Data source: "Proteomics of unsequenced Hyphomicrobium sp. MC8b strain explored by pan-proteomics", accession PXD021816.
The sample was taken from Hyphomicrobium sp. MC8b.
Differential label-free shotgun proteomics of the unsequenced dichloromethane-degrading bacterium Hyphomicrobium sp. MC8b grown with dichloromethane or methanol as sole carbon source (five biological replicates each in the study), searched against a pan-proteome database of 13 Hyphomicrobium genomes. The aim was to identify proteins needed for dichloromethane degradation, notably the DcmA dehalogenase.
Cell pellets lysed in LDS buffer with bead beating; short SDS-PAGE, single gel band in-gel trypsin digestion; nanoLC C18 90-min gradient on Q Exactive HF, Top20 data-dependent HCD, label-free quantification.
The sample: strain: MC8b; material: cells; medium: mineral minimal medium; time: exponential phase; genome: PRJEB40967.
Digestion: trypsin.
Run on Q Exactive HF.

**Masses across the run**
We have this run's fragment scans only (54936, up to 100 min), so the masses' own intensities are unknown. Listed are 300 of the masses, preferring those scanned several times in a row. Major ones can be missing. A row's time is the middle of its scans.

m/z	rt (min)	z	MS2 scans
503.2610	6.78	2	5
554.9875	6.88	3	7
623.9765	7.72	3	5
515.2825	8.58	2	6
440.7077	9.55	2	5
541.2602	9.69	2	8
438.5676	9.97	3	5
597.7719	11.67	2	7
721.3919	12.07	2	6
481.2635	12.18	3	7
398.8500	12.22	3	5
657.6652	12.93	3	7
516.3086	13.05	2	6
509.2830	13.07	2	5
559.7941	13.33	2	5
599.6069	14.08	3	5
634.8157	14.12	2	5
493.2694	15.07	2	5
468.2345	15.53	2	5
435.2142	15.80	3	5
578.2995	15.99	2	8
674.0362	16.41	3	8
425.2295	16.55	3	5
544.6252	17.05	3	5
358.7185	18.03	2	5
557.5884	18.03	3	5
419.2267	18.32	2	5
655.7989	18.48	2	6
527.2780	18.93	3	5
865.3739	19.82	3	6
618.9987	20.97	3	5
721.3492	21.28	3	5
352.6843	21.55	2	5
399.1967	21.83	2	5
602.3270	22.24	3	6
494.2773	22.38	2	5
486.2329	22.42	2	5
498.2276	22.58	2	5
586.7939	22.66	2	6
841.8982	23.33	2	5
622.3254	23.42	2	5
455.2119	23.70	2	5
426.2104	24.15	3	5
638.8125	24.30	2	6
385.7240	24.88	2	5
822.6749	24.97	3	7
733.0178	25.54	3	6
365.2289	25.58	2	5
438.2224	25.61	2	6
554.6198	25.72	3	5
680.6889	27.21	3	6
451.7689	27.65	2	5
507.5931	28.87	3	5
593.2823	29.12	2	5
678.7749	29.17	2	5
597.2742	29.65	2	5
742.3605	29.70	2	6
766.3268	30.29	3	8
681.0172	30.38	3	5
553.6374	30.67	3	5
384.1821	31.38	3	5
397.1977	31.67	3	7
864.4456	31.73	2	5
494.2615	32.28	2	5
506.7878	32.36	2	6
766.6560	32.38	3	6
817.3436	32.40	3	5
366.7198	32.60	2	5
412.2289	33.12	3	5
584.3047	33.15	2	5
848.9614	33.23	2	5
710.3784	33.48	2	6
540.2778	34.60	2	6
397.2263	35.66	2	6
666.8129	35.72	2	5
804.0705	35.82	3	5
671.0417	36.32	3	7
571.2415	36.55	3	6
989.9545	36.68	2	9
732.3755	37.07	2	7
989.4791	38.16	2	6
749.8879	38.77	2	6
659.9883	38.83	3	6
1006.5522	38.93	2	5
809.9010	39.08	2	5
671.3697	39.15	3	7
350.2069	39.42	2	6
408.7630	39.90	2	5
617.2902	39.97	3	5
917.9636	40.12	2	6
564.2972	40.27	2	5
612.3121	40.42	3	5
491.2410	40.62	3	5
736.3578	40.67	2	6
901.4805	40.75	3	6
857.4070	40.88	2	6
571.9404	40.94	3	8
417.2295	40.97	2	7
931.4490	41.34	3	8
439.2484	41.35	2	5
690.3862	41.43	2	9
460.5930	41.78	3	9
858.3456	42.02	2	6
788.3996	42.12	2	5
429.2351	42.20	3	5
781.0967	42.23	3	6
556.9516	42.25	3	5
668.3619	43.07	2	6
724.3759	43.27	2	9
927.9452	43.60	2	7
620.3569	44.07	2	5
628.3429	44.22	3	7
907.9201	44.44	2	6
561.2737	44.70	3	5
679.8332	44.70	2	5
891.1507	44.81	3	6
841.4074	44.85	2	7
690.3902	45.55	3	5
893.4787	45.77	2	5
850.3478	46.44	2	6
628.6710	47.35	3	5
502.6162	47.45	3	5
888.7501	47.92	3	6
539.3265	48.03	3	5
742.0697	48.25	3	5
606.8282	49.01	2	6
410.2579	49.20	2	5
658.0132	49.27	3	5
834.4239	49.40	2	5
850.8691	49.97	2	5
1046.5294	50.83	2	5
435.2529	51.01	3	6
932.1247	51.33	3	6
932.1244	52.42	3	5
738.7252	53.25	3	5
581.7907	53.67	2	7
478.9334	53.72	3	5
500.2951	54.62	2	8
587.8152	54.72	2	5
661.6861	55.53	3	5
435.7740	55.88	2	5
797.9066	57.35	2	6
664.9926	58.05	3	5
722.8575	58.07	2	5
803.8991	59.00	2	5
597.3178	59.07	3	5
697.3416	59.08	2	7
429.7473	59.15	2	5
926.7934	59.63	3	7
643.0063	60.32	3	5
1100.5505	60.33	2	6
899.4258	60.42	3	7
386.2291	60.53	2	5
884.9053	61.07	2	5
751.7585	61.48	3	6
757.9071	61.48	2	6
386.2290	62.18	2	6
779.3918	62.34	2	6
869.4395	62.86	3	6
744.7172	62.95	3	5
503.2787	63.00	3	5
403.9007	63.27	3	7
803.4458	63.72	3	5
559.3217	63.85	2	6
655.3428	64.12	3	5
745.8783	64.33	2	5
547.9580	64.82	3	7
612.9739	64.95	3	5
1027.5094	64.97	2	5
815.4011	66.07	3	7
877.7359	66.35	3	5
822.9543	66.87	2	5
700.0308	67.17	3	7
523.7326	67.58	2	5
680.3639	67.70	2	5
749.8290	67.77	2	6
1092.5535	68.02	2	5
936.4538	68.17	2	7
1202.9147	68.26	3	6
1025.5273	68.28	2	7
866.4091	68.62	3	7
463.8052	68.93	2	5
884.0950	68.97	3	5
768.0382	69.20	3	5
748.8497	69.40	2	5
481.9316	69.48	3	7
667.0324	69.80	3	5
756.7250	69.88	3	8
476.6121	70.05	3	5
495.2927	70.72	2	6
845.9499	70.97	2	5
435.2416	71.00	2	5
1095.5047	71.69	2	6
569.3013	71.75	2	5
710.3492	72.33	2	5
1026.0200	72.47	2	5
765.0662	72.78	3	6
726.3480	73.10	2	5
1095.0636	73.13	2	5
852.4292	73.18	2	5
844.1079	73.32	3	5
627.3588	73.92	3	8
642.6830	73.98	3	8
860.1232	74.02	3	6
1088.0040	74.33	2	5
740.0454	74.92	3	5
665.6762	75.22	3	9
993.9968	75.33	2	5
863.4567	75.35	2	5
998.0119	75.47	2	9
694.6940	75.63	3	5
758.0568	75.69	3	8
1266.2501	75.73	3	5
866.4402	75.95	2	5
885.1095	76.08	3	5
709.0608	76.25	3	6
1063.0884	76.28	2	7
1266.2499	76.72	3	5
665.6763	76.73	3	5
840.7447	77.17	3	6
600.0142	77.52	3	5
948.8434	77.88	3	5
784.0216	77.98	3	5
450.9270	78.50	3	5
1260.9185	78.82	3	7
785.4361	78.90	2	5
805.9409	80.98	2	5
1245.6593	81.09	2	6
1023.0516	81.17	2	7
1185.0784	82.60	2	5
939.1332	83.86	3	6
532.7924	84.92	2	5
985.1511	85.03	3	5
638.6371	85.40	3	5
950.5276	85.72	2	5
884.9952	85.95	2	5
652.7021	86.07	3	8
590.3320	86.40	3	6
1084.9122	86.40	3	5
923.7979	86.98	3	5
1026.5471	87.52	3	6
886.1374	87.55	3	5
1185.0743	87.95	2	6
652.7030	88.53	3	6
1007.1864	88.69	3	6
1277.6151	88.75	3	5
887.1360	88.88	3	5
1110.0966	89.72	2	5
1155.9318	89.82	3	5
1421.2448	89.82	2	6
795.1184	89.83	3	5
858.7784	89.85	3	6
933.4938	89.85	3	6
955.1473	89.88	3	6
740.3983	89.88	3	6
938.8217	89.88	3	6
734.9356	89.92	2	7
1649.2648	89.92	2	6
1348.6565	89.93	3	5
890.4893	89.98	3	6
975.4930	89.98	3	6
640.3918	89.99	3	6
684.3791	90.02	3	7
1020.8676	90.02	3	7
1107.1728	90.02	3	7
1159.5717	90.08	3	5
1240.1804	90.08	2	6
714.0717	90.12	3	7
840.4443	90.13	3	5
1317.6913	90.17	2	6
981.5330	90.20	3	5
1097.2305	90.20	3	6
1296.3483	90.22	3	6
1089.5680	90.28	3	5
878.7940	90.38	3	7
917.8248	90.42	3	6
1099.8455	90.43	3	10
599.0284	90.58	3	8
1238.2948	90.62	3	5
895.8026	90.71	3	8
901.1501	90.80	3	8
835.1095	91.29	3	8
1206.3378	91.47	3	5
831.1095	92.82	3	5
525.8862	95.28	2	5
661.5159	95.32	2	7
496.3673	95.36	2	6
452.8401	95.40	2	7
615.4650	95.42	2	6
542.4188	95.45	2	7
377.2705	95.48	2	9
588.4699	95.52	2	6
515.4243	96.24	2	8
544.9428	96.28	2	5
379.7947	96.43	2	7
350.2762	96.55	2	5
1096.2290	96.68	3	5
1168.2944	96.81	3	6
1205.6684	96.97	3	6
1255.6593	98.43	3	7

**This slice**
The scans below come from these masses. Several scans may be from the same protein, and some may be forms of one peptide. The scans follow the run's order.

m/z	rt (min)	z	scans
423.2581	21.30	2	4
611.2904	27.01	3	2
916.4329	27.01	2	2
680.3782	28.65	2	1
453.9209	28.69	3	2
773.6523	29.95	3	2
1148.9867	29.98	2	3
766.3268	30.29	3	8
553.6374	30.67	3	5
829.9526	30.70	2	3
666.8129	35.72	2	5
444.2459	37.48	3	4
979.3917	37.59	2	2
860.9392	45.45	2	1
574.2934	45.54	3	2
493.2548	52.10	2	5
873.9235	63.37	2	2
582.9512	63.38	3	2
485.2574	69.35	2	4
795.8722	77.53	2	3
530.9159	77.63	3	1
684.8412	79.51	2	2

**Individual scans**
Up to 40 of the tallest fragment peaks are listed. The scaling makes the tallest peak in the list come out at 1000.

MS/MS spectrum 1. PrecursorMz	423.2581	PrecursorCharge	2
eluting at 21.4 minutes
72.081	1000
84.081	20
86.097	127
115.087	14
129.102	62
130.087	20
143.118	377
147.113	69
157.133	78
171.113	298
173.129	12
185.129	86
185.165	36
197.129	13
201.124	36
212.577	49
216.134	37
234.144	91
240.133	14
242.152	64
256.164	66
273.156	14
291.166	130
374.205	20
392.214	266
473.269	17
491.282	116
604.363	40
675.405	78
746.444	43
Peptide call: VAALVTGSK, 99%
From: Vitamin B12-dependent ribonucleotide reductase (SAMN04488557_1937, A0A1I7NFM8, Hyphomicrobium facile)
Marked peaks: imm(V) = 72.08, imm(K-NH3) = 84.08, imm(L/I) = 86.10, y1-H2O+ = 129.10, y1-NH3+ = 130.09, a2+ = 143.12, y1+ = 147.11, internal AL-CO = 157.13, b2+ = 171.11, internal VT-CO = 173.13, internal AL = 185.13, internal VT = 201.12, y2-H2O+ = 216.13, y2+ = 234.14, b3+ = 242.15, internal AAL = 256.16, y3-H2O+ = 273.16, y3+ = 291.17, y4-H2O+ = 374.21, y4+ = 392.21, y5-H2O+ = 473.27, y5+ = 491.28, y6+ = 604.36, y7+ = 675.41, y8+ = 746.44

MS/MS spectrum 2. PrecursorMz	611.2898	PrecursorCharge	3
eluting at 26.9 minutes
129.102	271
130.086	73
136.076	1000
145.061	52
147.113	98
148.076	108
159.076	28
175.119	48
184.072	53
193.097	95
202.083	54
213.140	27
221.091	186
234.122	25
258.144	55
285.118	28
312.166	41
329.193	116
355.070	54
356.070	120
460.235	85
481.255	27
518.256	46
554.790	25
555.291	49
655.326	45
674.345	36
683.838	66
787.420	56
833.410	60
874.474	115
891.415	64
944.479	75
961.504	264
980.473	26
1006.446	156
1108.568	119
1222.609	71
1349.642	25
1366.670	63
Peptide call: YGSGTGSNFSSLRGANEK, 99%
From: Vitamin B12-dependent ribonucleotide reductase (SAMN04488557_1937, A0A1I7NFM8, Hyphomicrobium facile)
Marked peaks: y1-H2O+ = 129.10, y1-NH3+ = 130.09, imm(Y) = 136.08, internal GS = 145.06, y1+ = 147.11, internal GT = 159.08, internal SN-H2O = 184.07, a2+ = 193.10, internal SN = 202.08, b2+ = 221.09, y2-H2O+ = 258.14, y9++ = 481.26, y5+ = 518.26, y10++ = 554.79, y12++ = 655.33, y13++ = 683.84, y8+ = 874.47, y9-NH3+ = 944.48, y9+ = 961.50, y10+ = 1108.57, y11+ = 1222.61, y13-NH3+ = 1349.64, y13+ = 1366.67

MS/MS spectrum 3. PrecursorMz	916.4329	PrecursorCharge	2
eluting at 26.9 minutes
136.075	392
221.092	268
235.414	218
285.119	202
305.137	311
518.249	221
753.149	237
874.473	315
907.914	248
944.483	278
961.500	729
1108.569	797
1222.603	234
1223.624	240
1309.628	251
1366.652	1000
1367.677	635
Same neutral mass as scan 2, at another charge and at about the same time. The peaks in common include that scan's b2+, y5+, y8+, y9+, y10+, y11+ and y13+.
Peptide call: YGSGTGSNFSSLRGANEK, 90%
From: Vitamin B12-dependent ribonucleotide reductase (SAMN04488557_1937, A0A1I7NFM8, Hyphomicrobium facile)
Marked peaks: imm(Y) = 136.08, b2+ = 221.09, y5+ = 518.25, y8+ = 874.47, parent-NH3++ = 907.91, y9-NH3+ = 944.48, y9+ = 961.50, y10+ = 1108.57, y11+ = 1222.60, y12+ = 1309.63, y13+ = 1366.65

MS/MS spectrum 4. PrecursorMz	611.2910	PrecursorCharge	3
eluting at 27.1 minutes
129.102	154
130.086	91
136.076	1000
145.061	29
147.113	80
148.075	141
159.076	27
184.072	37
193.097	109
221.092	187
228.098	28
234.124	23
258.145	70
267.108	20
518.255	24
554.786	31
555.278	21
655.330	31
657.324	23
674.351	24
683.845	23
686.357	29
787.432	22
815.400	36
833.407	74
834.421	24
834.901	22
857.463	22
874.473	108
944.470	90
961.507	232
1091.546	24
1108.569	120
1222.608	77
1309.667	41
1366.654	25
The same neutral mass as scan 3, in a different charge state and at about the same time. Recurring here: that scan's b2+, y5+, y8+, y9+, y10+, y11+ and y13+.
Peptide call: YGSGTGSNFSSLRGANEK, 99%
From: Vitamin B12-dependent ribonucleotide reductase (SAMN04488557_1937, A0A1I7NFM8, Hyphomicrobium facile)
Marked peaks: y1-H2O+ = 129.10, y1-NH3+ = 130.09, imm(Y) = 136.08, internal GS = 145.06, y1+ = 147.11, internal GT = 159.08, a2+ = 193.10, b2+ = 221.09, y2-H2O+ = 258.15, y5+ = 518.26, y10++ = 554.79, y12++ = 655.33, y6-NH3+ = 657.32, y6+ = 674.35, y13++ = 683.85, y7+ = 787.43, y17++ = 834.90, y8-NH3+ = 857.46, y8+ = 874.47, y9-NH3+ = 944.47, y9+ = 961.51, y10-NH3+ = 1091.55, y10+ = 1108.57, y11+ = 1222.61, y12+ = 1309.67, y13+ = 1366.65

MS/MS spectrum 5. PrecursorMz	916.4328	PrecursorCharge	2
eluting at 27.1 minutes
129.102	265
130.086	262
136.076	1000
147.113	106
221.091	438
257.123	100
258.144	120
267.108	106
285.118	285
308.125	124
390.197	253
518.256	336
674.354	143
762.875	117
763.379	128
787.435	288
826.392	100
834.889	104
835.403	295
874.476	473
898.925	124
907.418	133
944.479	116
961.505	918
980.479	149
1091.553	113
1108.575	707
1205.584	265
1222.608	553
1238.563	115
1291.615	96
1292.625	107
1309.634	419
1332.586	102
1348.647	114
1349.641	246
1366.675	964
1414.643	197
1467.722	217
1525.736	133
The same neutral mass as scan 4, in a different charge state and at about the same time. Shared peaks include scan 4's y6+, y7+, y8+, y9+, y10+, y11+, y13+ and y17++.
Peptide call: YGSGTGSNFSSLRGANEK, 99%
From: Vitamin B12-dependent ribonucleotide reductase (SAMN04488557_1937, A0A1I7NFM8, Hyphomicrobium facile)
Marked peaks: y1-H2O+ = 129.10, y1-NH3+ = 130.09, imm(Y) = 136.08, y1+ = 147.11, b2+ = 221.09, y2-H2O+ = 258.14, b3+ = 308.13, y3+ = 390.20, y5+ = 518.26, y6+ = 674.35, y15++ = 762.88, y15++ isotope = 763.38, y7+ = 787.44, y17-NH3++ = 826.39, y17++ = 834.89, y8+ = 874.48, parent-H2O++ = 907.42, y9-NH3+ = 944.48, y9+ = 961.51, y10-NH3+ = 1091.55, y10+ = 1108.58, y11-NH3+ = 1205.58, y11+ = 1222.61, y12-H2O+ = 1291.62, y12-NH3+ = 1292.63, y12+ = 1309.63, y13-H2O+ = 1348.65, y13-NH3+ = 1349.64, y13+ = 1366.68, y14+ = 1467.72

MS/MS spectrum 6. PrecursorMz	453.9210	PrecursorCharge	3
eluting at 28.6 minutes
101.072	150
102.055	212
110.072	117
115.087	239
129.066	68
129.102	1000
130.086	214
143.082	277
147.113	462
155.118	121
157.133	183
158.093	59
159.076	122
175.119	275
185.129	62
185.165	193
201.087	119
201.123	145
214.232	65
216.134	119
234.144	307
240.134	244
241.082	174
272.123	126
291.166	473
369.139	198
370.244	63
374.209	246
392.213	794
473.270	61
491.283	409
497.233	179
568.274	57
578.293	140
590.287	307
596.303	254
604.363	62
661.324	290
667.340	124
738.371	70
Against scan 1, the neutral mass is about 514.24 Da heavier. Recurring here: that scan's y1+, y2+, y3+, y4+, y5+ and y6+.
Peptide call: EEQKVAALVTGSK, 99%
From: Vitamin B12-dependent ribonucleotide reductase (SAMN04488557_1937, A0A1I7NFM8, Hyphomicrobium facile)
Marked peaks: imm(Q) = 101.07, a1+ = 102.06, internal AA-CO = 115.09, y1-H2O+ = 129.10, y1-NH3+ = 130.09, internal AA = 143.08, y1+ = 147.11, internal AL-CO = 157.13, internal TG = 159.08, internal AL = 185.13, internal VT = 201.12, y2-H2O+ = 216.13, y2+ = 234.14, b2-H2O+ = 241.08, y3+ = 291.17, b3-H2O+ = 369.14, internal KVAA = 370.24, y4+ = 392.21, y5-H2O+ = 473.27, y5+ = 491.28, b4-H2O+ = 497.23, b5-H2O+ = 596.30, y6+ = 604.36, b6-H2O+ = 667.34, b7-H2O+ = 738.37

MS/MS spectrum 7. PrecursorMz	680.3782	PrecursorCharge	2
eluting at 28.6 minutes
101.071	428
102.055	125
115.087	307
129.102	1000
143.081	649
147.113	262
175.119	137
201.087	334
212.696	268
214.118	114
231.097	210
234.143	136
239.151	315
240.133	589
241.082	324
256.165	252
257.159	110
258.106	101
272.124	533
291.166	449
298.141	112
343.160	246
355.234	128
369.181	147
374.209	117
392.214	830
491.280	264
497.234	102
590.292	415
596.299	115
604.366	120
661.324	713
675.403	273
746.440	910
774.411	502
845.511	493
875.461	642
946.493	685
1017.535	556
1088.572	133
Same neutral mass as scan 6, at another charge and at about the same time. Shared peaks include that scan's y1+, y2+, y3+, y4+, y5+ and y6+.
Peptide call: EEQKVAALVTGSK, 99%
From: Vitamin B12-dependent ribonucleotide reductase (SAMN04488557_1937, A0A1I7NFM8, Hyphomicrobium facile)
Marked peaks: imm(Q) = 101.07, a1+ = 102.06, y1-H2O+ = 129.10, y1+ = 147.11, a2+ = 231.10, y2+ = 234.14, b2-H2O+ = 241.08, internal AAL = 256.17, y3+ = 291.17, internal VAAL = 355.23, y4+ = 392.21, y5+ = 491.28, b4-H2O+ = 497.23, b5-H2O+ = 596.30, y6+ = 604.37, y7+ = 675.40, y8+ = 746.44, y9+ = 845.51

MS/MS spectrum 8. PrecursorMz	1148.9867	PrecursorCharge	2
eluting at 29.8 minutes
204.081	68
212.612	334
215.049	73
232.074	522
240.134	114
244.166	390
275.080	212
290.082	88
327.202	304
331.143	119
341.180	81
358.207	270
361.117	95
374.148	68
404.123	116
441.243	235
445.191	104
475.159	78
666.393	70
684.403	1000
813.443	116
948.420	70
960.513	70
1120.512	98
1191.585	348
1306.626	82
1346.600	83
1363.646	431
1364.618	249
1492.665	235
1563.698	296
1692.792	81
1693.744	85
Peptide call: AC(+57.02)VNC(+57.02)EAEGDAC(+57.02)FEPTKNPK, 99%
From: Vitamin B12-dependent ribonucleotide reductase (SAMN04488557_1937, A0A1I7NFM8, Hyphomicrobium facile)
Marked peaks: a2+ = 204.08, b2+ = 232.07, y2+ = 244.17, internal NC(+57.02) = 275.08, internal C(+57.02)E = 290.08, internal PTK = 327.20, b3+ = 331.14, y3-NH3+ = 341.18, y3+ = 358.21, internal C(+57.02)EA = 361.12, internal C(+57.02)VN = 374.15, internal NC(+57.02)E = 404.12, internal PTKN = 441.24, b4+ = 445.19, internal NC(+57.02)EA = 475.16, y6-H2O+ = 666.39, y6+ = 684.40, y7+ = 813.44, y8+ = 960.51, y10+ = 1191.59, y11+ = 1306.63, y12-NH3+ = 1346.60, y12+ = 1363.65, y13+ = 1492.67, y14+ = 1563.70

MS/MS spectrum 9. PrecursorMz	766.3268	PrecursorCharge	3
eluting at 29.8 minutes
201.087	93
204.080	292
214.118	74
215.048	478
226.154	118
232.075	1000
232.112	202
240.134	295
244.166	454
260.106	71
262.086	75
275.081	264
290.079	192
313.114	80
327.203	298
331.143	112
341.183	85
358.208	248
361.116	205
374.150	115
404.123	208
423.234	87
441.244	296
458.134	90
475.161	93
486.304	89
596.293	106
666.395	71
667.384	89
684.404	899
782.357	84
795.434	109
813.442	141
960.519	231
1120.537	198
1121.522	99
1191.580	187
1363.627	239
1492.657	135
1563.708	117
The same neutral mass as scan 8, at another charge and at about the same time. The peaks in common include scan 8's y3+, y6+, y7+, y8+, y10+, y12+, y13+ and y14+.
Peptide call: AC(+57.02)VNC(+57.02)EAEGDAC(+57.02)FEPTKNPK, 99%
From: Vitamin B12-dependent ribonucleotide reductase (SAMN04488557_1937, A0A1I7NFM8, Hyphomicrobium facile)
Marked peaks: internal EA = 201.09, a2+ = 204.08, internal VN = 214.12, y2-H2O+ = 226.15, b2+ = 232.08, internal C(+57.02)V-CO = 232.11, y2+ = 244.17, internal C(+57.02)V = 260.11, internal C(+57.02)E-CO = 262.09, internal NC(+57.02) = 275.08, internal C(+57.02)E = 290.08, internal PTK = 327.20, b3+ = 331.14, y3-NH3+ = 341.18, y3+ = 358.21, internal C(+57.02)EA = 361.12, internal C(+57.02)VN = 374.15, internal NC(+57.02)E = 404.12, internal PTKN = 441.24, internal NC(+57.02)EA = 475.16, y4+ = 486.30, y10++ = 596.29, y6-H2O+ = 666.40, y6+ = 684.40, y14++ = 782.36, y7-H2O+ = 795.43, y7+ = 813.44, y8+ = 960.52, y9+ = 1120.54, y10+ = 1191.58, y12+ = 1363.63, y13+ = 1492.66, y14+ = 1563.71

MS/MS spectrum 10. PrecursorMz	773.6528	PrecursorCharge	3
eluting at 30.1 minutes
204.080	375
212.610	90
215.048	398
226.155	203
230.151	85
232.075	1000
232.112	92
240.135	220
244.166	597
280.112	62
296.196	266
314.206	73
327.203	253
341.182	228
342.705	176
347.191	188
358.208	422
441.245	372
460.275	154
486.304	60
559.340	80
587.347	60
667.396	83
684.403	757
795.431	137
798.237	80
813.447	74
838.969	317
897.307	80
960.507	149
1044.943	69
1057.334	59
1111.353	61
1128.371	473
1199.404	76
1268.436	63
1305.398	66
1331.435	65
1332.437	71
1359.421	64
Relative to scan 8, the neutral mass is about 21.98 Da heavier. Shared peaks include scan 8's b2+, y2+, y3+, y6+, y7+ and y8+.
Peptide call: AC(+57.02)VNC(+57.02)EAEGDAC(+57.02)FEPTKNPK with a sodium ion in place of a proton (+21.982 Da); the site is not settled, 90%
From: Vitamin B12-dependent ribonucleotide reductase (SAMN04488557_1937, A0A1I7NFM8, Hyphomicrobium facile)
Marked peaks: a2+ = 204.08, y2-H2O+ = 226.16, internal TK = 230.15, b2+ = 232.08, y2+ = 244.17, internal PTK = 327.20, y3-NH3+ = 341.18, y6++ = 342.71, y3+ = 358.21, internal PTKN = 441.25, y4+ = 486.30, y5+ = 587.35, y6+ = 684.40, y7-H2O+ = 795.43, y7+ = 813.45, y8+ = 960.51, b10-NH3+ = 1111.35, b10+ = 1128.37, b11+ = 1199.40, a12+ = 1331.44, a12+ isotope = 1332.44, b12+ = 1359.42

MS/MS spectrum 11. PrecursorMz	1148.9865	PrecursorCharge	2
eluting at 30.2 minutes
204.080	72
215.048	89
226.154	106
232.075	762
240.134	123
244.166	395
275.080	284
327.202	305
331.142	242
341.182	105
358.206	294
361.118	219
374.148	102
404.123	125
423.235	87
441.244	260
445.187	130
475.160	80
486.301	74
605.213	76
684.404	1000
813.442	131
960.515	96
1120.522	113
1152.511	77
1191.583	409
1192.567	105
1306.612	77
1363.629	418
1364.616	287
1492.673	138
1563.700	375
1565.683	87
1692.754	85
The same neutral mass as scan 9, at another charge and at about the same time. Recurring here: that scan's y4+, y6+, y7+, y8+, y10+, y12+, y13+ and y14+.
Peptide call: AC(+57.02)VNC(+57.02)EAEGDAC(+57.02)FEPTKNPK, 99%
From: Vitamin B12-dependent ribonucleotide reductase (SAMN04488557_1937, A0A1I7NFM8, Hyphomicrobium facile)
Marked peaks: a2+ = 204.08, y2-H2O+ = 226.15, b2+ = 232.08, y2+ = 244.17, internal NC(+57.02) = 275.08, internal PTK = 327.20, b3+ = 331.14, y3-NH3+ = 341.18, y3+ = 358.21, internal C(+57.02)EA = 361.12, internal C(+57.02)VN = 374.15, internal NC(+57.02)E = 404.12, internal PTKN = 441.24, b4+ = 445.19, internal NC(+57.02)EA = 475.16, y4+ = 486.30, b5+ = 605.21, y6+ = 684.40, y7+ = 813.44, y8+ = 960.52, y10+ = 1191.58, y11+ = 1306.61, y12+ = 1363.63, y13+ = 1492.67, y14+ = 1563.70, y15+ = 1692.75

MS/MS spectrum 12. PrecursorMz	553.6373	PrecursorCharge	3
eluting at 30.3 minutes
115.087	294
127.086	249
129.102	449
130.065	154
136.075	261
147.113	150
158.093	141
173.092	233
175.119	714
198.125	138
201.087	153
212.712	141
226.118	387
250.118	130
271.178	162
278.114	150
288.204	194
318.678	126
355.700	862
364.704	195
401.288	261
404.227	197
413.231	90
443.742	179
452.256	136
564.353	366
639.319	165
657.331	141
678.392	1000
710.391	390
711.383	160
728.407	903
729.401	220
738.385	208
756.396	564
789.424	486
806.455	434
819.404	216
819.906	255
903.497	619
Peptide call: EAKRDGVPQNYILR, 99%
From: Vitamin B12-dependent ribonucleotide reductase (SAMN04488557_1937, A0A1I7NFM8, Hyphomicrobium facile)
Marked peaks: imm(Y) = 136.08, y1-NH3+ = 158.09, a2+ = 173.09, y1+ = 175.12, internal PQ-CO = 198.13, b2+ = 201.09, internal PQ = 226.12, internal NY-CO = 250.12, y2-NH3+ = 271.18, internal NY = 278.11, y2+ = 288.20, y3+ = 401.29, y7-NH3++ = 443.74, y7++ = 452.26, y4+ = 564.35, b6-H2O+ = 639.32, b6+ = 657.33, y5+ = 678.39, a7+ = 728.41, b7-H2O+ = 738.39, b7+ = 756.40, y6-NH3+ = 789.42, y6+ = 806.46, y7+ = 903.50

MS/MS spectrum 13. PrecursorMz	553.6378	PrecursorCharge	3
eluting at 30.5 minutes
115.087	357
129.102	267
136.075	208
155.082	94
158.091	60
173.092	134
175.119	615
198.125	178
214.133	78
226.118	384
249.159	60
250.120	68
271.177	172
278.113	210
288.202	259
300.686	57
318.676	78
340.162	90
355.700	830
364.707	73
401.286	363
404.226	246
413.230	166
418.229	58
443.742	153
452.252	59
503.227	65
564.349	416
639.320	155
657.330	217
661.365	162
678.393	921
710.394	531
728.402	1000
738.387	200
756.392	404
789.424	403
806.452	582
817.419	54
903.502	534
The same precursor as scan 12 and at about the same time. Shared peaks include that scan's y1+, y2+, y3+, y4+, y5+, y6+, y7+ and y7++.
Peptide call: EAKRDGVPQNYILR, 99%
From: Vitamin B12-dependent ribonucleotide reductase (SAMN04488557_1937, A0A1I7NFM8, Hyphomicrobium facile)
Marked peaks: imm(Y) = 136.08, y1-NH3+ = 158.09, a2+ = 173.09, y1+ = 175.12, internal PQ-CO = 198.13, internal PQ = 226.12, internal NY-CO = 250.12, y2-NH3+ = 271.18, internal NY = 278.11, y2+ = 288.20, internal PQN = 340.16, y3+ = 401.29, b8-H2O++ = 418.23, y7-NH3++ = 443.74, y7++ = 452.25, internal PQNY = 503.23, y4+ = 564.35, b6-H2O+ = 639.32, b6+ = 657.33, y5-NH3+ = 661.37, y5+ = 678.39, a7+ = 728.40, b7-H2O+ = 738.39, b7+ = 756.39, y6-NH3+ = 789.42, y6+ = 806.45, y7+ = 903.50

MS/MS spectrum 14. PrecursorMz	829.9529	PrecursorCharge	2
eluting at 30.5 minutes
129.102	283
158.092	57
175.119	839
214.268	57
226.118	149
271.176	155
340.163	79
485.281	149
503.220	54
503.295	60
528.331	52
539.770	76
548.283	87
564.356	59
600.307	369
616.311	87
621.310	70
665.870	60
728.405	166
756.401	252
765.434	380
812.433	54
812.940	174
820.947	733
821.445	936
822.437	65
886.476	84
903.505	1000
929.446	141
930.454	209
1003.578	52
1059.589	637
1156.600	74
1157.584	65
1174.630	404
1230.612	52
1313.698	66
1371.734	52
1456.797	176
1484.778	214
The same neutral mass as scan 13, in a different charge state and at about the same time. The peaks in common include that scan's b7+, y1+, y4+ and y7+.
Peptide call: EAKRDGVPQNYILR, 99%
From: Vitamin B12-dependent ribonucleotide reductase (SAMN04488557_1937, A0A1I7NFM8, Hyphomicrobium facile)
Marked peaks: y1-NH3+ = 158.09, y1+ = 175.12, internal PQ = 226.12, y2-NH3+ = 271.18, internal PQN = 340.16, b4+ = 485.28, b10-NH3++ = 539.77, b10++ = 548.28, y4+ = 564.36, b5+ = 600.31, internal PQNYI = 616.31, b11-NH3++ = 621.31, y11++ = 665.87, a7+ = 728.41, b7+ = 756.40, y13++ = 765.43, parent-H2O++ = 820.95, parent-NH3++ = 821.45, y7-NH3+ = 886.48, y7+ = 903.51, y9+ = 1059.59, y10-H2O+ = 1156.60, y10-NH3+ = 1157.58, y10+ = 1174.63, y11-NH3+ = 1313.70, a13+ = 1456.80, b13+ = 1484.78

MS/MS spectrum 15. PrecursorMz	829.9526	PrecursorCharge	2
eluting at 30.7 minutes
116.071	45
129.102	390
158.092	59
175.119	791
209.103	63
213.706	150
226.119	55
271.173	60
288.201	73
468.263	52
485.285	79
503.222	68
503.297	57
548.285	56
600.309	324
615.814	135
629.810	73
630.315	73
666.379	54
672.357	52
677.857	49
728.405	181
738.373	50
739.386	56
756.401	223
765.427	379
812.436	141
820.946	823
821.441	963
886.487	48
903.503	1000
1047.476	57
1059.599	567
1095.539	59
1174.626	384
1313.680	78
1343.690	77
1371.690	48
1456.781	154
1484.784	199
The same neutral mass as scan 12, in a different charge state and at about the same time. Recurring here: scan 12's b7+, y1+, y2+ and y7+.
Peptide call: EAKRDGVPQNYILR, 99%
From: Vitamin B12-dependent ribonucleotide reductase (SAMN04488557_1937, A0A1I7NFM8, Hyphomicrobium facile)
Marked peaks: y1-NH3+ = 158.09, y1+ = 175.12, internal PQ = 226.12, y2-NH3+ = 271.17, y2+ = 288.20, b4-NH3+ = 468.26, b4+ = 485.29, internal PQNY = 503.22, b10++ = 548.29, b5+ = 600.31, b11++ = 629.81, b11++ isotope = 630.32, a7+ = 728.41, b7-NH3+ = 739.39, b7+ = 756.40, y13++ = 765.43, parent-H2O++ = 820.95, parent-NH3++ = 821.44, y7-NH3+ = 886.49, y7+ = 903.50, y9+ = 1059.60, b10+ = 1095.54, y10+ = 1174.63, y11-NH3+ = 1313.68, b12+ = 1371.69, a13+ = 1456.78, b13+ = 1484.78

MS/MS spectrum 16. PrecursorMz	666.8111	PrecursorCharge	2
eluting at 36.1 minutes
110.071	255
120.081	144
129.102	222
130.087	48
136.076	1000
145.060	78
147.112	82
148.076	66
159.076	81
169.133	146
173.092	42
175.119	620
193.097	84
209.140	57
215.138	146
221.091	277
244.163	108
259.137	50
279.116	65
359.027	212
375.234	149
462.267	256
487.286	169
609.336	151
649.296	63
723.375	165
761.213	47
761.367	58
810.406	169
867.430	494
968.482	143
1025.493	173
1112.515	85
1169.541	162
Against scan 2, the neutral mass is about 499.24 Da lighter. Shared peaks include that scan's b2+. Shifted by that mass: scan 2's y8+ to 375.23 (y3+ here), y9+ to 462.27 (y4+ here), y10+ to 609.34 (y5+ here), y11+ to 723.38 (y6+ here), y13+ to 867.43 (y8+ here).
Peptide call: YGSGTGSNFSSLR, 99%
From: Vitamin B12-dependent ribonucleotide reductase (SAMN04488557_1937, A0A1I7NFM8, Hyphomicrobium facile)
Marked peaks: imm(F) = 120.08, imm(Y) = 136.08, internal GS = 145.06, internal GT = 159.08, y1+ = 175.12, a2+ = 193.10, b2+ = 221.09, y3+ = 375.23, y4+ = 462.27, y5+ = 609.34, y6+ = 723.38, y7+ = 810.41, y8+ = 867.43, y9+ = 968.48, y10+ = 1025.49, y11+ = 1112.52, y12+ = 1169.54

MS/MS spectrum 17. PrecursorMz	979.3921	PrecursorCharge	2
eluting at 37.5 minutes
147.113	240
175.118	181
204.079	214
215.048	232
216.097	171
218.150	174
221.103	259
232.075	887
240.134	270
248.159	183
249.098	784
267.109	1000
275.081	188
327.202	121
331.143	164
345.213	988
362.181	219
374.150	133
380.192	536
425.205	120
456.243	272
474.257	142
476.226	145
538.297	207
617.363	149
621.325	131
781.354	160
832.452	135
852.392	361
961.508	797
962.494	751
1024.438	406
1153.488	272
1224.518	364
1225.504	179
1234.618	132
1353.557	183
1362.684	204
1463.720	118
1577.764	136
Against scan 11, the neutral mass is about 339.19 Da lighter. The peaks in common include that scan's b2+ and b3+. Shifted by that mass: scan 11's y4+ to 147.11 (y1+ here), y6+ to 345.21 (y3+ here), y7+ to 474.26 (y4+ here), y8+ to 621.33 (y5+ here), y10+ to 852.39 (y7+ here).
Peptide call: AC(+57.02)VNC(+57.02)EAEGDAC(+57.02)FEPTK, 99%
From: Vitamin B12-dependent ribonucleotide reductase (SAMN04488557_1937, A0A1I7NFM8, Hyphomicrobium facile)
Marked peaks: y1+ = 147.11, a2+ = 204.08, b2+ = 232.08, y2+ = 248.16, internal NC(+57.02) = 275.08, y3-H2O+ = 327.20, b3+ = 331.14, y3+ = 345.21, internal C(+57.02)VN = 374.15, y4-H2O+ = 456.24, y4+ = 474.26, y5+ = 621.33, y6+ = 781.35, y7+ = 852.39, y9+ = 1024.44, y10+ = 1153.49, y11+ = 1224.52, y12+ = 1353.56

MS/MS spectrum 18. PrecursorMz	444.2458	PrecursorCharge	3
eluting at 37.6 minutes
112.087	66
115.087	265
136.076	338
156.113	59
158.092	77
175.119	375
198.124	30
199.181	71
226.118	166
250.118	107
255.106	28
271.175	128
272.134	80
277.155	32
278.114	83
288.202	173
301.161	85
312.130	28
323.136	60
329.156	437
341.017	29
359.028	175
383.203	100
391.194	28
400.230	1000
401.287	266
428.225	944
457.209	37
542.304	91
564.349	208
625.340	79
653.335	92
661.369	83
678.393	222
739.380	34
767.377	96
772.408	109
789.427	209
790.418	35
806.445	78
Against scan 12, the neutral mass is about 328.17 Da lighter. Recurring here: that scan's y1+, y2+, y3+, y4+, y5+ and y6+. Shifted by that mass: that scan's b6+ to 329.16 (b3+ here), b7+ to 428.23 (b4+ here).
Peptide call: RDGVPQNYILR, 99%
From: Vitamin B12-dependent ribonucleotide reductase (SAMN04488557_1937, A0A1I7NFM8, Hyphomicrobium facile)
Marked peaks: imm(R-NH3) = 112.09, imm(Y) = 136.08, y1-NH3+ = 158.09, y1+ = 175.12, internal PQ-CO = 198.12, internal PQ = 226.12, internal NY-CO = 250.12, b2-NH3+ = 255.11, y2-NH3+ = 271.18, b2+ = 272.13, internal YI = 277.16, internal NY = 278.11, y2+ = 288.20, a3+ = 301.16, b3-NH3+ = 312.13, b3+ = 329.16, internal NYI = 391.19, a4+ = 400.23, y3+ = 401.29, b4+ = 428.23, b8-NH3++ = 457.21, y4+ = 564.35, a6+ = 625.34, b6+ = 653.34, y5-NH3+ = 661.37, y5+ = 678.39, a7+ = 739.38, b7+ = 767.38, y6-NH3+ = 789.43, y6+ = 806.45

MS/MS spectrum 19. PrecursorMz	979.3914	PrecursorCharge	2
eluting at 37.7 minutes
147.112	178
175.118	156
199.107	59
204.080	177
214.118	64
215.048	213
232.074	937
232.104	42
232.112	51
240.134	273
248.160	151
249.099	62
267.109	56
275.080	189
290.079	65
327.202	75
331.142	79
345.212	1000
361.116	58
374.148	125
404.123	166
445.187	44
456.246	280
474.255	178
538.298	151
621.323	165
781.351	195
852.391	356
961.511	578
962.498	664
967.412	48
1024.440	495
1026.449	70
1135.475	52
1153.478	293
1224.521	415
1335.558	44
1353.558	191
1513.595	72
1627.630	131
The same precursor as scan 17 and at about the same time. Recurring here: scan 17's y4+, y5+, y6+, y7+, y9+, y10+, y11+ and y12+.
Peptide call: AC(+57.02)VNC(+57.02)EAEGDAC(+57.02)FEPTK, 99%
From: Vitamin B12-dependent ribonucleotide reductase (SAMN04488557_1937, A0A1I7NFM8, Hyphomicrobium facile)
Marked peaks: y1+ = 147.11, internal PT = 199.11, a2+ = 204.08, internal VN = 214.12, b2+ = 232.07, y2+ = 248.16, internal NC(+57.02) = 275.08, internal C(+57.02)E = 290.08, y3-H2O+ = 327.20, b3+ = 331.14, y3+ = 345.21, internal C(+57.02)EA = 361.12, internal C(+57.02)VN = 374.15, internal NC(+57.02)E = 404.12, b4+ = 445.19, y4-H2O+ = 456.25, y4+ = 474.26, y5+ = 621.32, y6+ = 781.35, y7+ = 852.39, y8+ = 967.41, y9+ = 1024.44, y10-H2O+ = 1135.48, y10+ = 1153.48, y11+ = 1224.52, y12-H2O+ = 1335.56, y12+ = 1353.56, y13+ = 1513.60, y14+ = 1627.63

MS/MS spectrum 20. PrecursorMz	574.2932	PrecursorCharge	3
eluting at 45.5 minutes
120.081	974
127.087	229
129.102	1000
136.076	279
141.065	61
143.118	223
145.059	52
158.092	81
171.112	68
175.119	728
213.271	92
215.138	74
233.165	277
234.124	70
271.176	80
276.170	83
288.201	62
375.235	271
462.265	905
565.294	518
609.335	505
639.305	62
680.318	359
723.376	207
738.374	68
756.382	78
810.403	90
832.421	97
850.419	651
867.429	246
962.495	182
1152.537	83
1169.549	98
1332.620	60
Relative to scan 16, this peptide measures about 388.25 Da heavier. The peaks in common include scan 16's y1+, y3+, y4+, y6+, y7+, y8+ and y12+. Moved by the same mass: scan 16's b2+ to 609.34 (b5+ here).
Peptide call: LFKYGSGTGSNFSSLR, 99%
From: Vitamin B12-dependent ribonucleotide reductase (SAMN04488557_1937, A0A1I7NFM8, Hyphomicrobium facile)
Marked peaks: imm(F) = 120.08, imm(Y) = 136.08, internal GS = 145.06, y1-NH3+ = 158.09, y1+ = 175.12, a2+ = 233.17, y2-NH3+ = 271.18, internal FK = 276.17, y2+ = 288.20, y3+ = 375.24, y4+ = 462.27, b5+ = 609.34, y6+ = 723.38, y7+ = 810.40, y8+ = 867.43, y12-NH3+ = 1152.54, y12+ = 1169.55, y13+ = 1332.62

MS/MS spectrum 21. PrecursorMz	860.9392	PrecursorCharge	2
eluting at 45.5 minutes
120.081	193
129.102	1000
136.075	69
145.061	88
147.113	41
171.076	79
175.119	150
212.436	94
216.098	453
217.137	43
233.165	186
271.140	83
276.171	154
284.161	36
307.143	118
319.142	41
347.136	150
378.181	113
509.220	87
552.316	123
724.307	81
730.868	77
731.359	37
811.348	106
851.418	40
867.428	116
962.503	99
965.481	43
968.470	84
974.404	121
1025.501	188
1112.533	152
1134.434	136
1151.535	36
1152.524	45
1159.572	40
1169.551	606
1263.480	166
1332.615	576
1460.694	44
The same neutral mass as scan 20, in a different charge state and at about the same time. The peaks in common include scan 20's y1+, y8+, y12+ and y13+.
Peptide call: LFKYGSGTGSNFSSLR, 99%
From: Vitamin B12-dependent ribonucleotide reductase (SAMN04488557_1937, A0A1I7NFM8, Hyphomicrobium facile)
Marked peaks: imm(F) = 120.08, imm(Y) = 136.08, internal GS = 145.06, y1+ = 175.12, internal GTG = 216.10, a2+ = 233.17, internal FK = 276.17, b4+ = 552.32, y8+ = 867.43, y9+ = 968.47, y10+ = 1025.50, b11+ = 1112.53, y12-H2O+ = 1151.54, y12-NH3+ = 1152.52, y12+ = 1169.55, y13+ = 1332.62, y14+ = 1460.69

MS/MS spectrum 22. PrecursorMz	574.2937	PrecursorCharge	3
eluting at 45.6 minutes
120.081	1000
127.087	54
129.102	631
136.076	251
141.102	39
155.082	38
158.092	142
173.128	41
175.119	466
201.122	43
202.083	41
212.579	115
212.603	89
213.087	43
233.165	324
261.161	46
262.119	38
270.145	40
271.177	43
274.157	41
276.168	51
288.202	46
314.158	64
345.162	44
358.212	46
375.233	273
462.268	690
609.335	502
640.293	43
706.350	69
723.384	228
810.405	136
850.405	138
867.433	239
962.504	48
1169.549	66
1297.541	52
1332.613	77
The same precursor as scan 20 and at about the same time. Recurring here: that scan's y2+, y3+, y4+, y6+, y7+, y8+, y12+ and y13+.
Peptide call: LFKYGSGTGSNFSSLR, 99%
From: Vitamin B12-dependent ribonucleotide reductase (SAMN04488557_1937, A0A1I7NFM8, Hyphomicrobium facile)
Marked peaks: imm(F) = 120.08, imm(Y) = 136.08, y1-NH3+ = 158.09, internal SL-CO = 173.13, y1+ = 175.12, internal SL = 201.12, internal SN = 202.08, a2+ = 233.17, b2+ = 261.16, internal NF = 262.12, y2-NH3+ = 271.18, internal FK = 276.17, y2+ = 288.20, y3-NH3+ = 358.21, y3+ = 375.23, y4+ = 462.27, b5+ = 609.34, y6-NH3+ = 706.35, y6+ = 723.38, y7+ = 810.41, y8-NH3+ = 850.41, y8+ = 867.43, y12+ = 1169.55, y13+ = 1332.61

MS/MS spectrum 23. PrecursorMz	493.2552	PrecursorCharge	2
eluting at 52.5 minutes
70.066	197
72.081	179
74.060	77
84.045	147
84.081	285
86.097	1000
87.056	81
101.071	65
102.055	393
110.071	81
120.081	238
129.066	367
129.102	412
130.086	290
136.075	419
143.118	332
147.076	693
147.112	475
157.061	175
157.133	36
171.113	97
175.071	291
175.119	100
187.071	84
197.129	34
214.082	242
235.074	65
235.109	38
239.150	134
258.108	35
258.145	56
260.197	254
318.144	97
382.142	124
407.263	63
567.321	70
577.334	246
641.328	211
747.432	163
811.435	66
Peptide call: SSGLM(+15.99)SFLK, 99%
From: Vitamin B12-dependent ribonucleotide reductase (SAMN04488557_1937, A0A1I7NFM8, Hyphomicrobium facile)
Marked peaks: imm(K-NH3) = 84.08, imm(L/I) = 86.10, imm(F) = 120.08, y1-H2O+ = 129.10, y1-NH3+ = 130.09, internal GL-CO = 143.12, a2+ = 147.08, y1+ = 147.11, b2-H2O+ = 157.06, internal GL = 171.11, b2+ = 175.07, b3-H2O+ = 214.08, internal M(+15.99)S = 235.07, internal SF = 235.11, internal SGL = 258.15, y2+ = 260.20, internal GLM(+15.99) = 318.14, internal M(+15.99)SF = 382.14, y3+ = 407.26, y5-CH4SO+ = 577.33, y5+ = 641.33, y7+ = 811.44

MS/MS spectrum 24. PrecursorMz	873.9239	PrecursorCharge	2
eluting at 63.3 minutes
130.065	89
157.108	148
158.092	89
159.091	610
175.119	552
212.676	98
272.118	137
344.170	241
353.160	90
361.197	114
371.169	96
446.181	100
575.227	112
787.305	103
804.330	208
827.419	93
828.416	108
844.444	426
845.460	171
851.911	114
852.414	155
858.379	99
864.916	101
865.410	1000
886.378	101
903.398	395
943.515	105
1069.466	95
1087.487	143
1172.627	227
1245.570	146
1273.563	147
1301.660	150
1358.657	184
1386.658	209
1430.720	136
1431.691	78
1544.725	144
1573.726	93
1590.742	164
Peptide call: RC(+57.02)EETQVPSWLWR, 99%
From: Vitamin B12-dependent ribonucleotide reductase (SAMN04488557_1937, A0A1I7NFM8, Hyphomicrobium facile)
Marked peaks: y1-H2O+ = 157.11, y1-NH3+ = 158.09, imm(W) = 159.09, y1+ = 175.12, y2-NH3+ = 344.17, internal PSW-H2O = 353.16, y2+ = 361.20, internal PSW = 371.17, b3+ = 446.18, b4+ = 575.23, b6-NH3+ = 787.31, b6+ = 804.33, y6-NH3+ = 827.42, y6+ = 844.44, parent-H2O++ = 864.92, parent-NH3++ = 865.41, b7-NH3+ = 886.38, b7+ = 903.40, y7+ = 943.52, b9-H2O+ = 1069.47, b9+ = 1087.49, y9+ = 1172.63, a10+ = 1245.57, b10+ = 1273.56, y10+ = 1301.66, a11+ = 1358.66, b11+ = 1386.66, y11+ = 1430.72, y12-NH3+ = 1573.73, y12+ = 1590.74

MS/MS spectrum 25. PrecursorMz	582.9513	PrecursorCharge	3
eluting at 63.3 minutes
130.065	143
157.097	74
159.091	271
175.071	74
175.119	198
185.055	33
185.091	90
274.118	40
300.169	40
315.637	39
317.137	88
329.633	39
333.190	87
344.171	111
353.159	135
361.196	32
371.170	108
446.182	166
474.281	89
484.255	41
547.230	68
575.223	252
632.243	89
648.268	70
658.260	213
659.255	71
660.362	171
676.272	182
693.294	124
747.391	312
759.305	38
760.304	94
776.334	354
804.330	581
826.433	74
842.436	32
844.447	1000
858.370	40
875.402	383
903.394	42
Same neutral mass as scan 24, in a different charge state and at about the same time. The peaks in common include scan 24's b3+, b4+, b6+, b7+, y1+, y2+ and y6+.
Peptide call: RC(+57.02)EETQVPSWLWR, 99%
From: Vitamin B12-dependent ribonucleotide reductase (SAMN04488557_1937, A0A1I7NFM8, Hyphomicrobium facile)
Marked peaks: internal PS-CO = 157.10, imm(W) = 159.09, y1+ = 175.12, internal PS = 185.09, internal SW = 274.12, internal WL = 300.17, b2+ = 317.14, b5-H2O++ = 329.63, y2-NH3+ = 344.17, internal PSW-H2O = 353.16, y2+ = 361.20, internal PSW = 371.17, b3+ = 446.18, y3+ = 474.28, internal PSWL = 484.26, a4+ = 547.23, b4+ = 575.22, b5-H2O+ = 658.26, b5-NH3+ = 659.26, y4+ = 660.36, b5+ = 676.27, y5+ = 747.39, a6+ = 776.33, b6+ = 804.33, y6-H2O+ = 826.43, y6+ = 844.45, a7+ = 875.40, b7+ = 903.39

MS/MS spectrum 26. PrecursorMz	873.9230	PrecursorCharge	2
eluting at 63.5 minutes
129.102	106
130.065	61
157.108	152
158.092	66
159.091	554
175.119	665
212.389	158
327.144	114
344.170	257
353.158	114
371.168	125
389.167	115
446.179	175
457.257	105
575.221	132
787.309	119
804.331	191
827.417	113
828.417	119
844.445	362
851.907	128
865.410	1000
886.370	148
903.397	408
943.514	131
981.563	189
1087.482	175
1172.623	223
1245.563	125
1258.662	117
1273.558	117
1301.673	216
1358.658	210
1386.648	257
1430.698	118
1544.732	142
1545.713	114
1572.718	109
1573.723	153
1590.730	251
Same neutral mass as scan 25, at another charge and at about the same time. Shared peaks include scan 25's b3+, b4+, b6+, b7+, y1+ and y6+.
Peptide call: RC(+57.02)EETQVPSWLWR, 99%
From: Vitamin B12-dependent ribonucleotide reductase (SAMN04488557_1937, A0A1I7NFM8, Hyphomicrobium facile)
Marked peaks: y1-H2O+ = 157.11, y1-NH3+ = 158.09, imm(W) = 159.09, y1+ = 175.12, y2-NH3+ = 344.17, internal PSW-H2O = 353.16, internal PSW = 371.17, b3+ = 446.18, y3-NH3+ = 457.26, b4+ = 575.22, b6-NH3+ = 787.31, b6+ = 804.33, y6-NH3+ = 827.42, y6-NH3+ isotope = 828.42, y6+ = 844.45, parent-NH3++ = 865.41, b7-NH3+ = 886.37, b7+ = 903.40, y7+ = 943.51, b9+ = 1087.48, y9+ = 1172.62, a10+ = 1245.56, b10+ = 1273.56, y10+ = 1301.67, a11+ = 1358.66, b11+ = 1386.65, y11+ = 1430.70, a12+ = 1544.73, b12+ = 1572.72, y12-NH3+ = 1573.72, y12+ = 1590.73

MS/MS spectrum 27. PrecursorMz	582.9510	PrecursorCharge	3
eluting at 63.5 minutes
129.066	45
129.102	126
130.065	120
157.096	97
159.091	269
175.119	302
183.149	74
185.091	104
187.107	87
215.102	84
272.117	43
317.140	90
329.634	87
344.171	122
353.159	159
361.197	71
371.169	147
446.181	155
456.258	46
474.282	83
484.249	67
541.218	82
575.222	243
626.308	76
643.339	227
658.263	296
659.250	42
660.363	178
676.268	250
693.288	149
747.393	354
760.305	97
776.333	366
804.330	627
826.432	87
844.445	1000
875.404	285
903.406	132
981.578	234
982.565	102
Same neutral mass as scan 26, at another charge and at about the same time. The peaks in common include that scan's b3+, b4+, b6+, b7+, y1+ and y6+.
Peptide call: RC(+57.02)EETQVPSWLWR, 99%
From: Vitamin B12-dependent ribonucleotide reductase (SAMN04488557_1937, A0A1I7NFM8, Hyphomicrobium facile)
Marked peaks: internal PS-CO = 157.10, imm(W) = 159.09, y1+ = 175.12, internal PS = 185.09, b2+ = 317.14, b5-H2O++ = 329.63, y2-NH3+ = 344.17, internal PSW-H2O = 353.16, y2+ = 361.20, internal PSW = 371.17, b3+ = 446.18, y3+ = 474.28, b4+ = 575.22, y4-NH3+ = 643.34, b5-H2O+ = 658.26, b5-NH3+ = 659.25, y4+ = 660.36, b5+ = 676.27, y5+ = 747.39, a6+ = 776.33, b6+ = 804.33, y6-H2O+ = 826.43, y6+ = 844.45, a7+ = 875.40, b7+ = 903.41

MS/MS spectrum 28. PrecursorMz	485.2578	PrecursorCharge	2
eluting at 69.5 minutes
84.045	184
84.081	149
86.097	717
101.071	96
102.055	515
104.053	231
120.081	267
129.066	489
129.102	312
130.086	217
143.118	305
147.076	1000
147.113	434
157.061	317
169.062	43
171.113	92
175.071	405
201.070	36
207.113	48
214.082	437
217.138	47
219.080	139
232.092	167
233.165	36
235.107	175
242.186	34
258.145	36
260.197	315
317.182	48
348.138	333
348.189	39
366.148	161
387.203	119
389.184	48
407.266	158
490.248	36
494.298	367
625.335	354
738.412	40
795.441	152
Compared with scan 23, this peptide measures about 15.99 Da lighter. Shared peaks include that scan's b2+, y1+, y2+ and y3+. Moved by the same mass: scan 23's y5+ to 625.34, y7+ to 795.44.
Peptide call: SSGLMSFLK, 99%
From: Vitamin B12-dependent ribonucleotide reductase (SAMN04488557_1937, A0A1I7NFM8, Hyphomicrobium facile)
Marked peaks: imm(K-NH3) = 84.08, imm(L/I) = 86.10, imm(M) = 104.05, imm(F) = 120.08, y1-H2O+ = 129.10, y1-NH3+ = 130.09, internal GL-CO = 143.12, a2+ = 147.08, y1+ = 147.11, b2-H2O+ = 157.06, internal GL = 171.11, b2+ = 175.07, internal MS-H2O = 201.07, internal SF-CO = 207.11, b3-H2O+ = 214.08, internal MS = 219.08, b3+ = 232.09, internal SF = 235.11, y2-H2O+ = 242.19, internal SGL = 258.15, y2+ = 260.20, internal MSF-H2O = 348.14, internal SFL = 348.19, internal MSF = 366.15, internal SGLM = 389.18, y3+ = 407.27, y4+ = 494.30, y5+ = 625.34, y6+ = 738.41, y7+ = 795.44

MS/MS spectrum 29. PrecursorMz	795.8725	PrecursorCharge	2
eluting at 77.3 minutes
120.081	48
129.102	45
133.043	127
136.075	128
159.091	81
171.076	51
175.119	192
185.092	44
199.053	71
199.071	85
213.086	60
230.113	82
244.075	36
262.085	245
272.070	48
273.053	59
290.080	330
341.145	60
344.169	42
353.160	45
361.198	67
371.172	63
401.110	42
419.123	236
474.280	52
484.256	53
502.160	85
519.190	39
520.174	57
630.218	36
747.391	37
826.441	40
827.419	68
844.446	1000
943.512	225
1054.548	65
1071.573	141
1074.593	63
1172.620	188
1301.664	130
Against scan 27, this peptide measures about 156.10 Da lighter. Recurring here: that scan's y1+, y2+, y3+, y5+ and y6+. Moved by the same mass: that scan's b3+ to 290.08 (b2+ here), b4+ to 419.12 (b3+ here), b5+ to 520.17 (b4+ here).
Peptide call: C(+57.02)EETQVPSWLWR, 99%
From: Vitamin B12-dependent ribonucleotide reductase (SAMN04488557_1937, A0A1I7NFM8, Hyphomicrobium facile)
Marked peaks: a1+ = 133.04, imm(W) = 159.09, y1+ = 175.12, internal PS = 185.09, internal TQ = 230.11, a2+ = 262.09, b2-H2O+ = 272.07, b2+ = 290.08, y2-NH3+ = 344.17, internal PSW-H2O = 353.16, y2+ = 361.20, internal PSW = 371.17, b3-H2O+ = 401.11, b3+ = 419.12, y3+ = 474.28, internal PSWL = 484.26, b4-H2O+ = 502.16, b4+ = 520.17, b5-H2O+ = 630.22, y5+ = 747.39, y6-H2O+ = 826.44, y6-NH3+ = 827.42, y6+ = 844.45, y7+ = 943.51, y8-NH3+ = 1054.55, y8+ = 1071.57, y9+ = 1172.62, y10+ = 1301.66

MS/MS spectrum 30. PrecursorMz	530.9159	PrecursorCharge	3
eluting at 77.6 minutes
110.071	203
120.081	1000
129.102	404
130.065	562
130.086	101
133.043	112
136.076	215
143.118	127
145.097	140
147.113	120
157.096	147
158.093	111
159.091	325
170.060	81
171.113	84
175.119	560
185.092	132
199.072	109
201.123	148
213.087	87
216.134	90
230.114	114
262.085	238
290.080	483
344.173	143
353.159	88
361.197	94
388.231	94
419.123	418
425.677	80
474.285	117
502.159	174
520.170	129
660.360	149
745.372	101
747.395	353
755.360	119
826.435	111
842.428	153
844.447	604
Same neutral mass as scan 29, in a different charge state and at about the same time. Recurring here: that scan's b2+, b3+, b4+, y1+, y2+, y3+, y5+ and y6+.
Peptide call: C(+57.02)EETQVPSWLWR, 99%
From: Vitamin B12-dependent ribonucleotide reductase (SAMN04488557_1937, A0A1I7NFM8, Hyphomicrobium facile)
Marked peaks: a1+ = 133.04, internal PS-CO = 157.10, y1-NH3+ = 158.09, imm(W) = 159.09, y1+ = 175.12, internal PS = 185.09, internal TQ = 230.11, a2+ = 262.09, b2+ = 290.08, y2-NH3+ = 344.17, y2+ = 361.20, b3+ = 419.12, y3+ = 474.29, b4-H2O+ = 502.16, b4+ = 520.17, y4+ = 660.36, y5+ = 747.40, y6-H2O+ = 826.44, y6+ = 844.45

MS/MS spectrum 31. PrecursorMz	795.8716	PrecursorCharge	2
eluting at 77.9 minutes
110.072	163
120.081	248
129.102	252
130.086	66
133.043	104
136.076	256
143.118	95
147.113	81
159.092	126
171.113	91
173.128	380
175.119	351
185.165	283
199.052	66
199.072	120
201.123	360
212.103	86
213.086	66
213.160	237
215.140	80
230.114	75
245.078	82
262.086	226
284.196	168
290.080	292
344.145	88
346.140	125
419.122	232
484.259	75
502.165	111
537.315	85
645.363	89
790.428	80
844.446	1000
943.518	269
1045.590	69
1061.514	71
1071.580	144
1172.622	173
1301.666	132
Same precursor as scan 29. The peaks in common include that scan's b2+, b3+, y1+, y6+, y7+, y8+, y9+ and y10+.
Peptide call: C(+57.02)EETQVPSWLWR, 99%
From: Vitamin B12-dependent ribonucleotide reductase (SAMN04488557_1937, A0A1I7NFM8, Hyphomicrobium facile)
Marked peaks: a1+ = 133.04, imm(W) = 159.09, y1+ = 175.12, internal TQ-H2O = 212.10, internal TQ = 230.11, a2+ = 262.09, b2+ = 290.08, b3+ = 419.12, internal PSWL = 484.26, b4-H2O+ = 502.17, y6+ = 844.45, y7+ = 943.52, y8+ = 1071.58, y9+ = 1172.62, y10+ = 1301.67

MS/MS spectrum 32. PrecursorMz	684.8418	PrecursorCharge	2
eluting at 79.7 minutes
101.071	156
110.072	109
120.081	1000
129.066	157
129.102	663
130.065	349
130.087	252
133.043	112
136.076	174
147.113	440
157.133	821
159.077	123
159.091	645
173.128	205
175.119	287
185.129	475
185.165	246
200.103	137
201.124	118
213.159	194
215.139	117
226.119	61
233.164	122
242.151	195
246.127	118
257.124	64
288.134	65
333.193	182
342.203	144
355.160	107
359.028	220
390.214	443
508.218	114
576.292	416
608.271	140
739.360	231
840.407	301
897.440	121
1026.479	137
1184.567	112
Peptide call: LAGTWTYWGWK, 99%
From: Vitamin B12-dependent ribonucleotide reductase (SAMN04488557_1937, A0A1I7NFM8, Hyphomicrobium facile)
Marked peaks: internal AG-CO = 101.07, internal AG = 129.07, y1-H2O+ = 129.10, y1-NH3+ = 130.09, imm(Y) = 136.08, y1+ = 147.11, a2+ = 157.13, internal GT = 159.08, imm(W) = 159.09, b2+ = 185.13, b3+ = 242.15, internal TW = 288.13, y2+ = 333.19, y3+ = 390.21, internal TYWG = 508.22, y4+ = 576.29, y5+ = 739.36, y6+ = 840.41, y7+ = 1026.48, y9+ = 1184.57

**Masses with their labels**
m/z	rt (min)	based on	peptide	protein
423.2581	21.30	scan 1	VAALVTGSK	Vitamin B12-dependent ribonucleotide reductase (A0A1I7NFM8)
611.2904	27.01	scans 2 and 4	YGSGTGSNFSSLRGANEK	Vitamin B12-dependent ribonucleotide reductase (A0A1I7NFM8)
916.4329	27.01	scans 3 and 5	YGSGTGSNFSSLRGANEK	Vitamin B12-dependent ribonucleotide reductase (A0A1I7NFM8)
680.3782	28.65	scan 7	EEQKVAALVTGSK	Vitamin B12-dependent ribonucleotide reductase (A0A1I7NFM8)
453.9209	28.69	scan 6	EEQKVAALVTGSK	Vitamin B12-dependent ribonucleotide reductase (A0A1I7NFM8)
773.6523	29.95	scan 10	AC(+57.02)VNC(+57.02)EAEGDAC(+57.02)FEPTKNPK with a sodium ion in place of a proton (+21.982 Da) (unlocalised)	Vitamin B12-dependent ribonucleotide reductase (A0A1I7NFM8)
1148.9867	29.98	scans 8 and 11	AC(+57.02)VNC(+57.02)EAEGDAC(+57.02)FEPTKNPK	Vitamin B12-dependent ribonucleotide reductase (A0A1I7NFM8)
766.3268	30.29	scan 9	AC(+57.02)VNC(+57.02)EAEGDAC(+57.02)FEPTKNPK	Vitamin B12-dependent ribonucleotide reductase (A0A1I7NFM8)
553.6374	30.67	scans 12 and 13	EAKRDGVPQNYILR	Vitamin B12-dependent ribonucleotide reductase (A0A1I7NFM8)
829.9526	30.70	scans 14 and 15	EAKRDGVPQNYILR	Vitamin B12-dependent ribonucleotide reductase (A0A1I7NFM8)
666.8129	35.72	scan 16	YGSGTGSNFSSLR	Vitamin B12-dependent ribonucleotide reductase (A0A1I7NFM8)
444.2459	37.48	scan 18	RDGVPQNYILR	Vitamin B12-dependent ribonucleotide reductase (A0A1I7NFM8)
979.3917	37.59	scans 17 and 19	AC(+57.02)VNC(+57.02)EAEGDAC(+57.02)FEPTK	Vitamin B12-dependent ribonucleotide reductase (A0A1I7NFM8)
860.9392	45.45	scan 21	LFKYGSGTGSNFSSLR	Vitamin B12-dependent ribonucleotide reductase (A0A1I7NFM8)
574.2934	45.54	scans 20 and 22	LFKYGSGTGSNFSSLR	Vitamin B12-dependent ribonucleotide reductase (A0A1I7NFM8)
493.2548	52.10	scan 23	SSGLM(+15.99)SFLK	Vitamin B12-dependent ribonucleotide reductase (A0A1I7NFM8)
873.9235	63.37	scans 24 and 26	RC(+57.02)EETQVPSWLWR	Vitamin B12-dependent ribonucleotide reductase (A0A1I7NFM8)
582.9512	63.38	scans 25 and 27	RC(+57.02)EETQVPSWLWR	Vitamin B12-dependent ribonucleotide reductase (A0A1I7NFM8)
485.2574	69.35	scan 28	SSGLMSFLK	Vitamin B12-dependent ribonucleotide reductase (A0A1I7NFM8)
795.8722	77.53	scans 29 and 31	C(+57.02)EETQVPSWLWR	Vitamin B12-dependent ribonucleotide reductase (A0A1I7NFM8)
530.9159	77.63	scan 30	C(+57.02)EETQVPSWLWR	Vitamin B12-dependent ribonucleotide reductase (A0A1I7NFM8)
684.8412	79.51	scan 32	LAGTWTYWGWK	Vitamin B12-dependent ribonucleotide reductase (A0A1I7NFM8)

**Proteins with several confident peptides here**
- Scans 1, 2, 3, 4, 5, 6, 7, 8, 9, 10, 11, 12, 13, 14, 15, 16, 17, 18, 19, 20, 21, 22, 23, 24, 25, 26, 27, 28, 29, 30, 31 and 32: 13 peptides of Vitamin B12-dependent ribonucleotide reductase (SAMN04488557_1937, A0A1I7NFM8, Hyphomicrobium facile). These scans cover residues 71-83, 113-123, 224-244, 251-259, 300-312, 324-343 and 350-363 of its 1253 residues.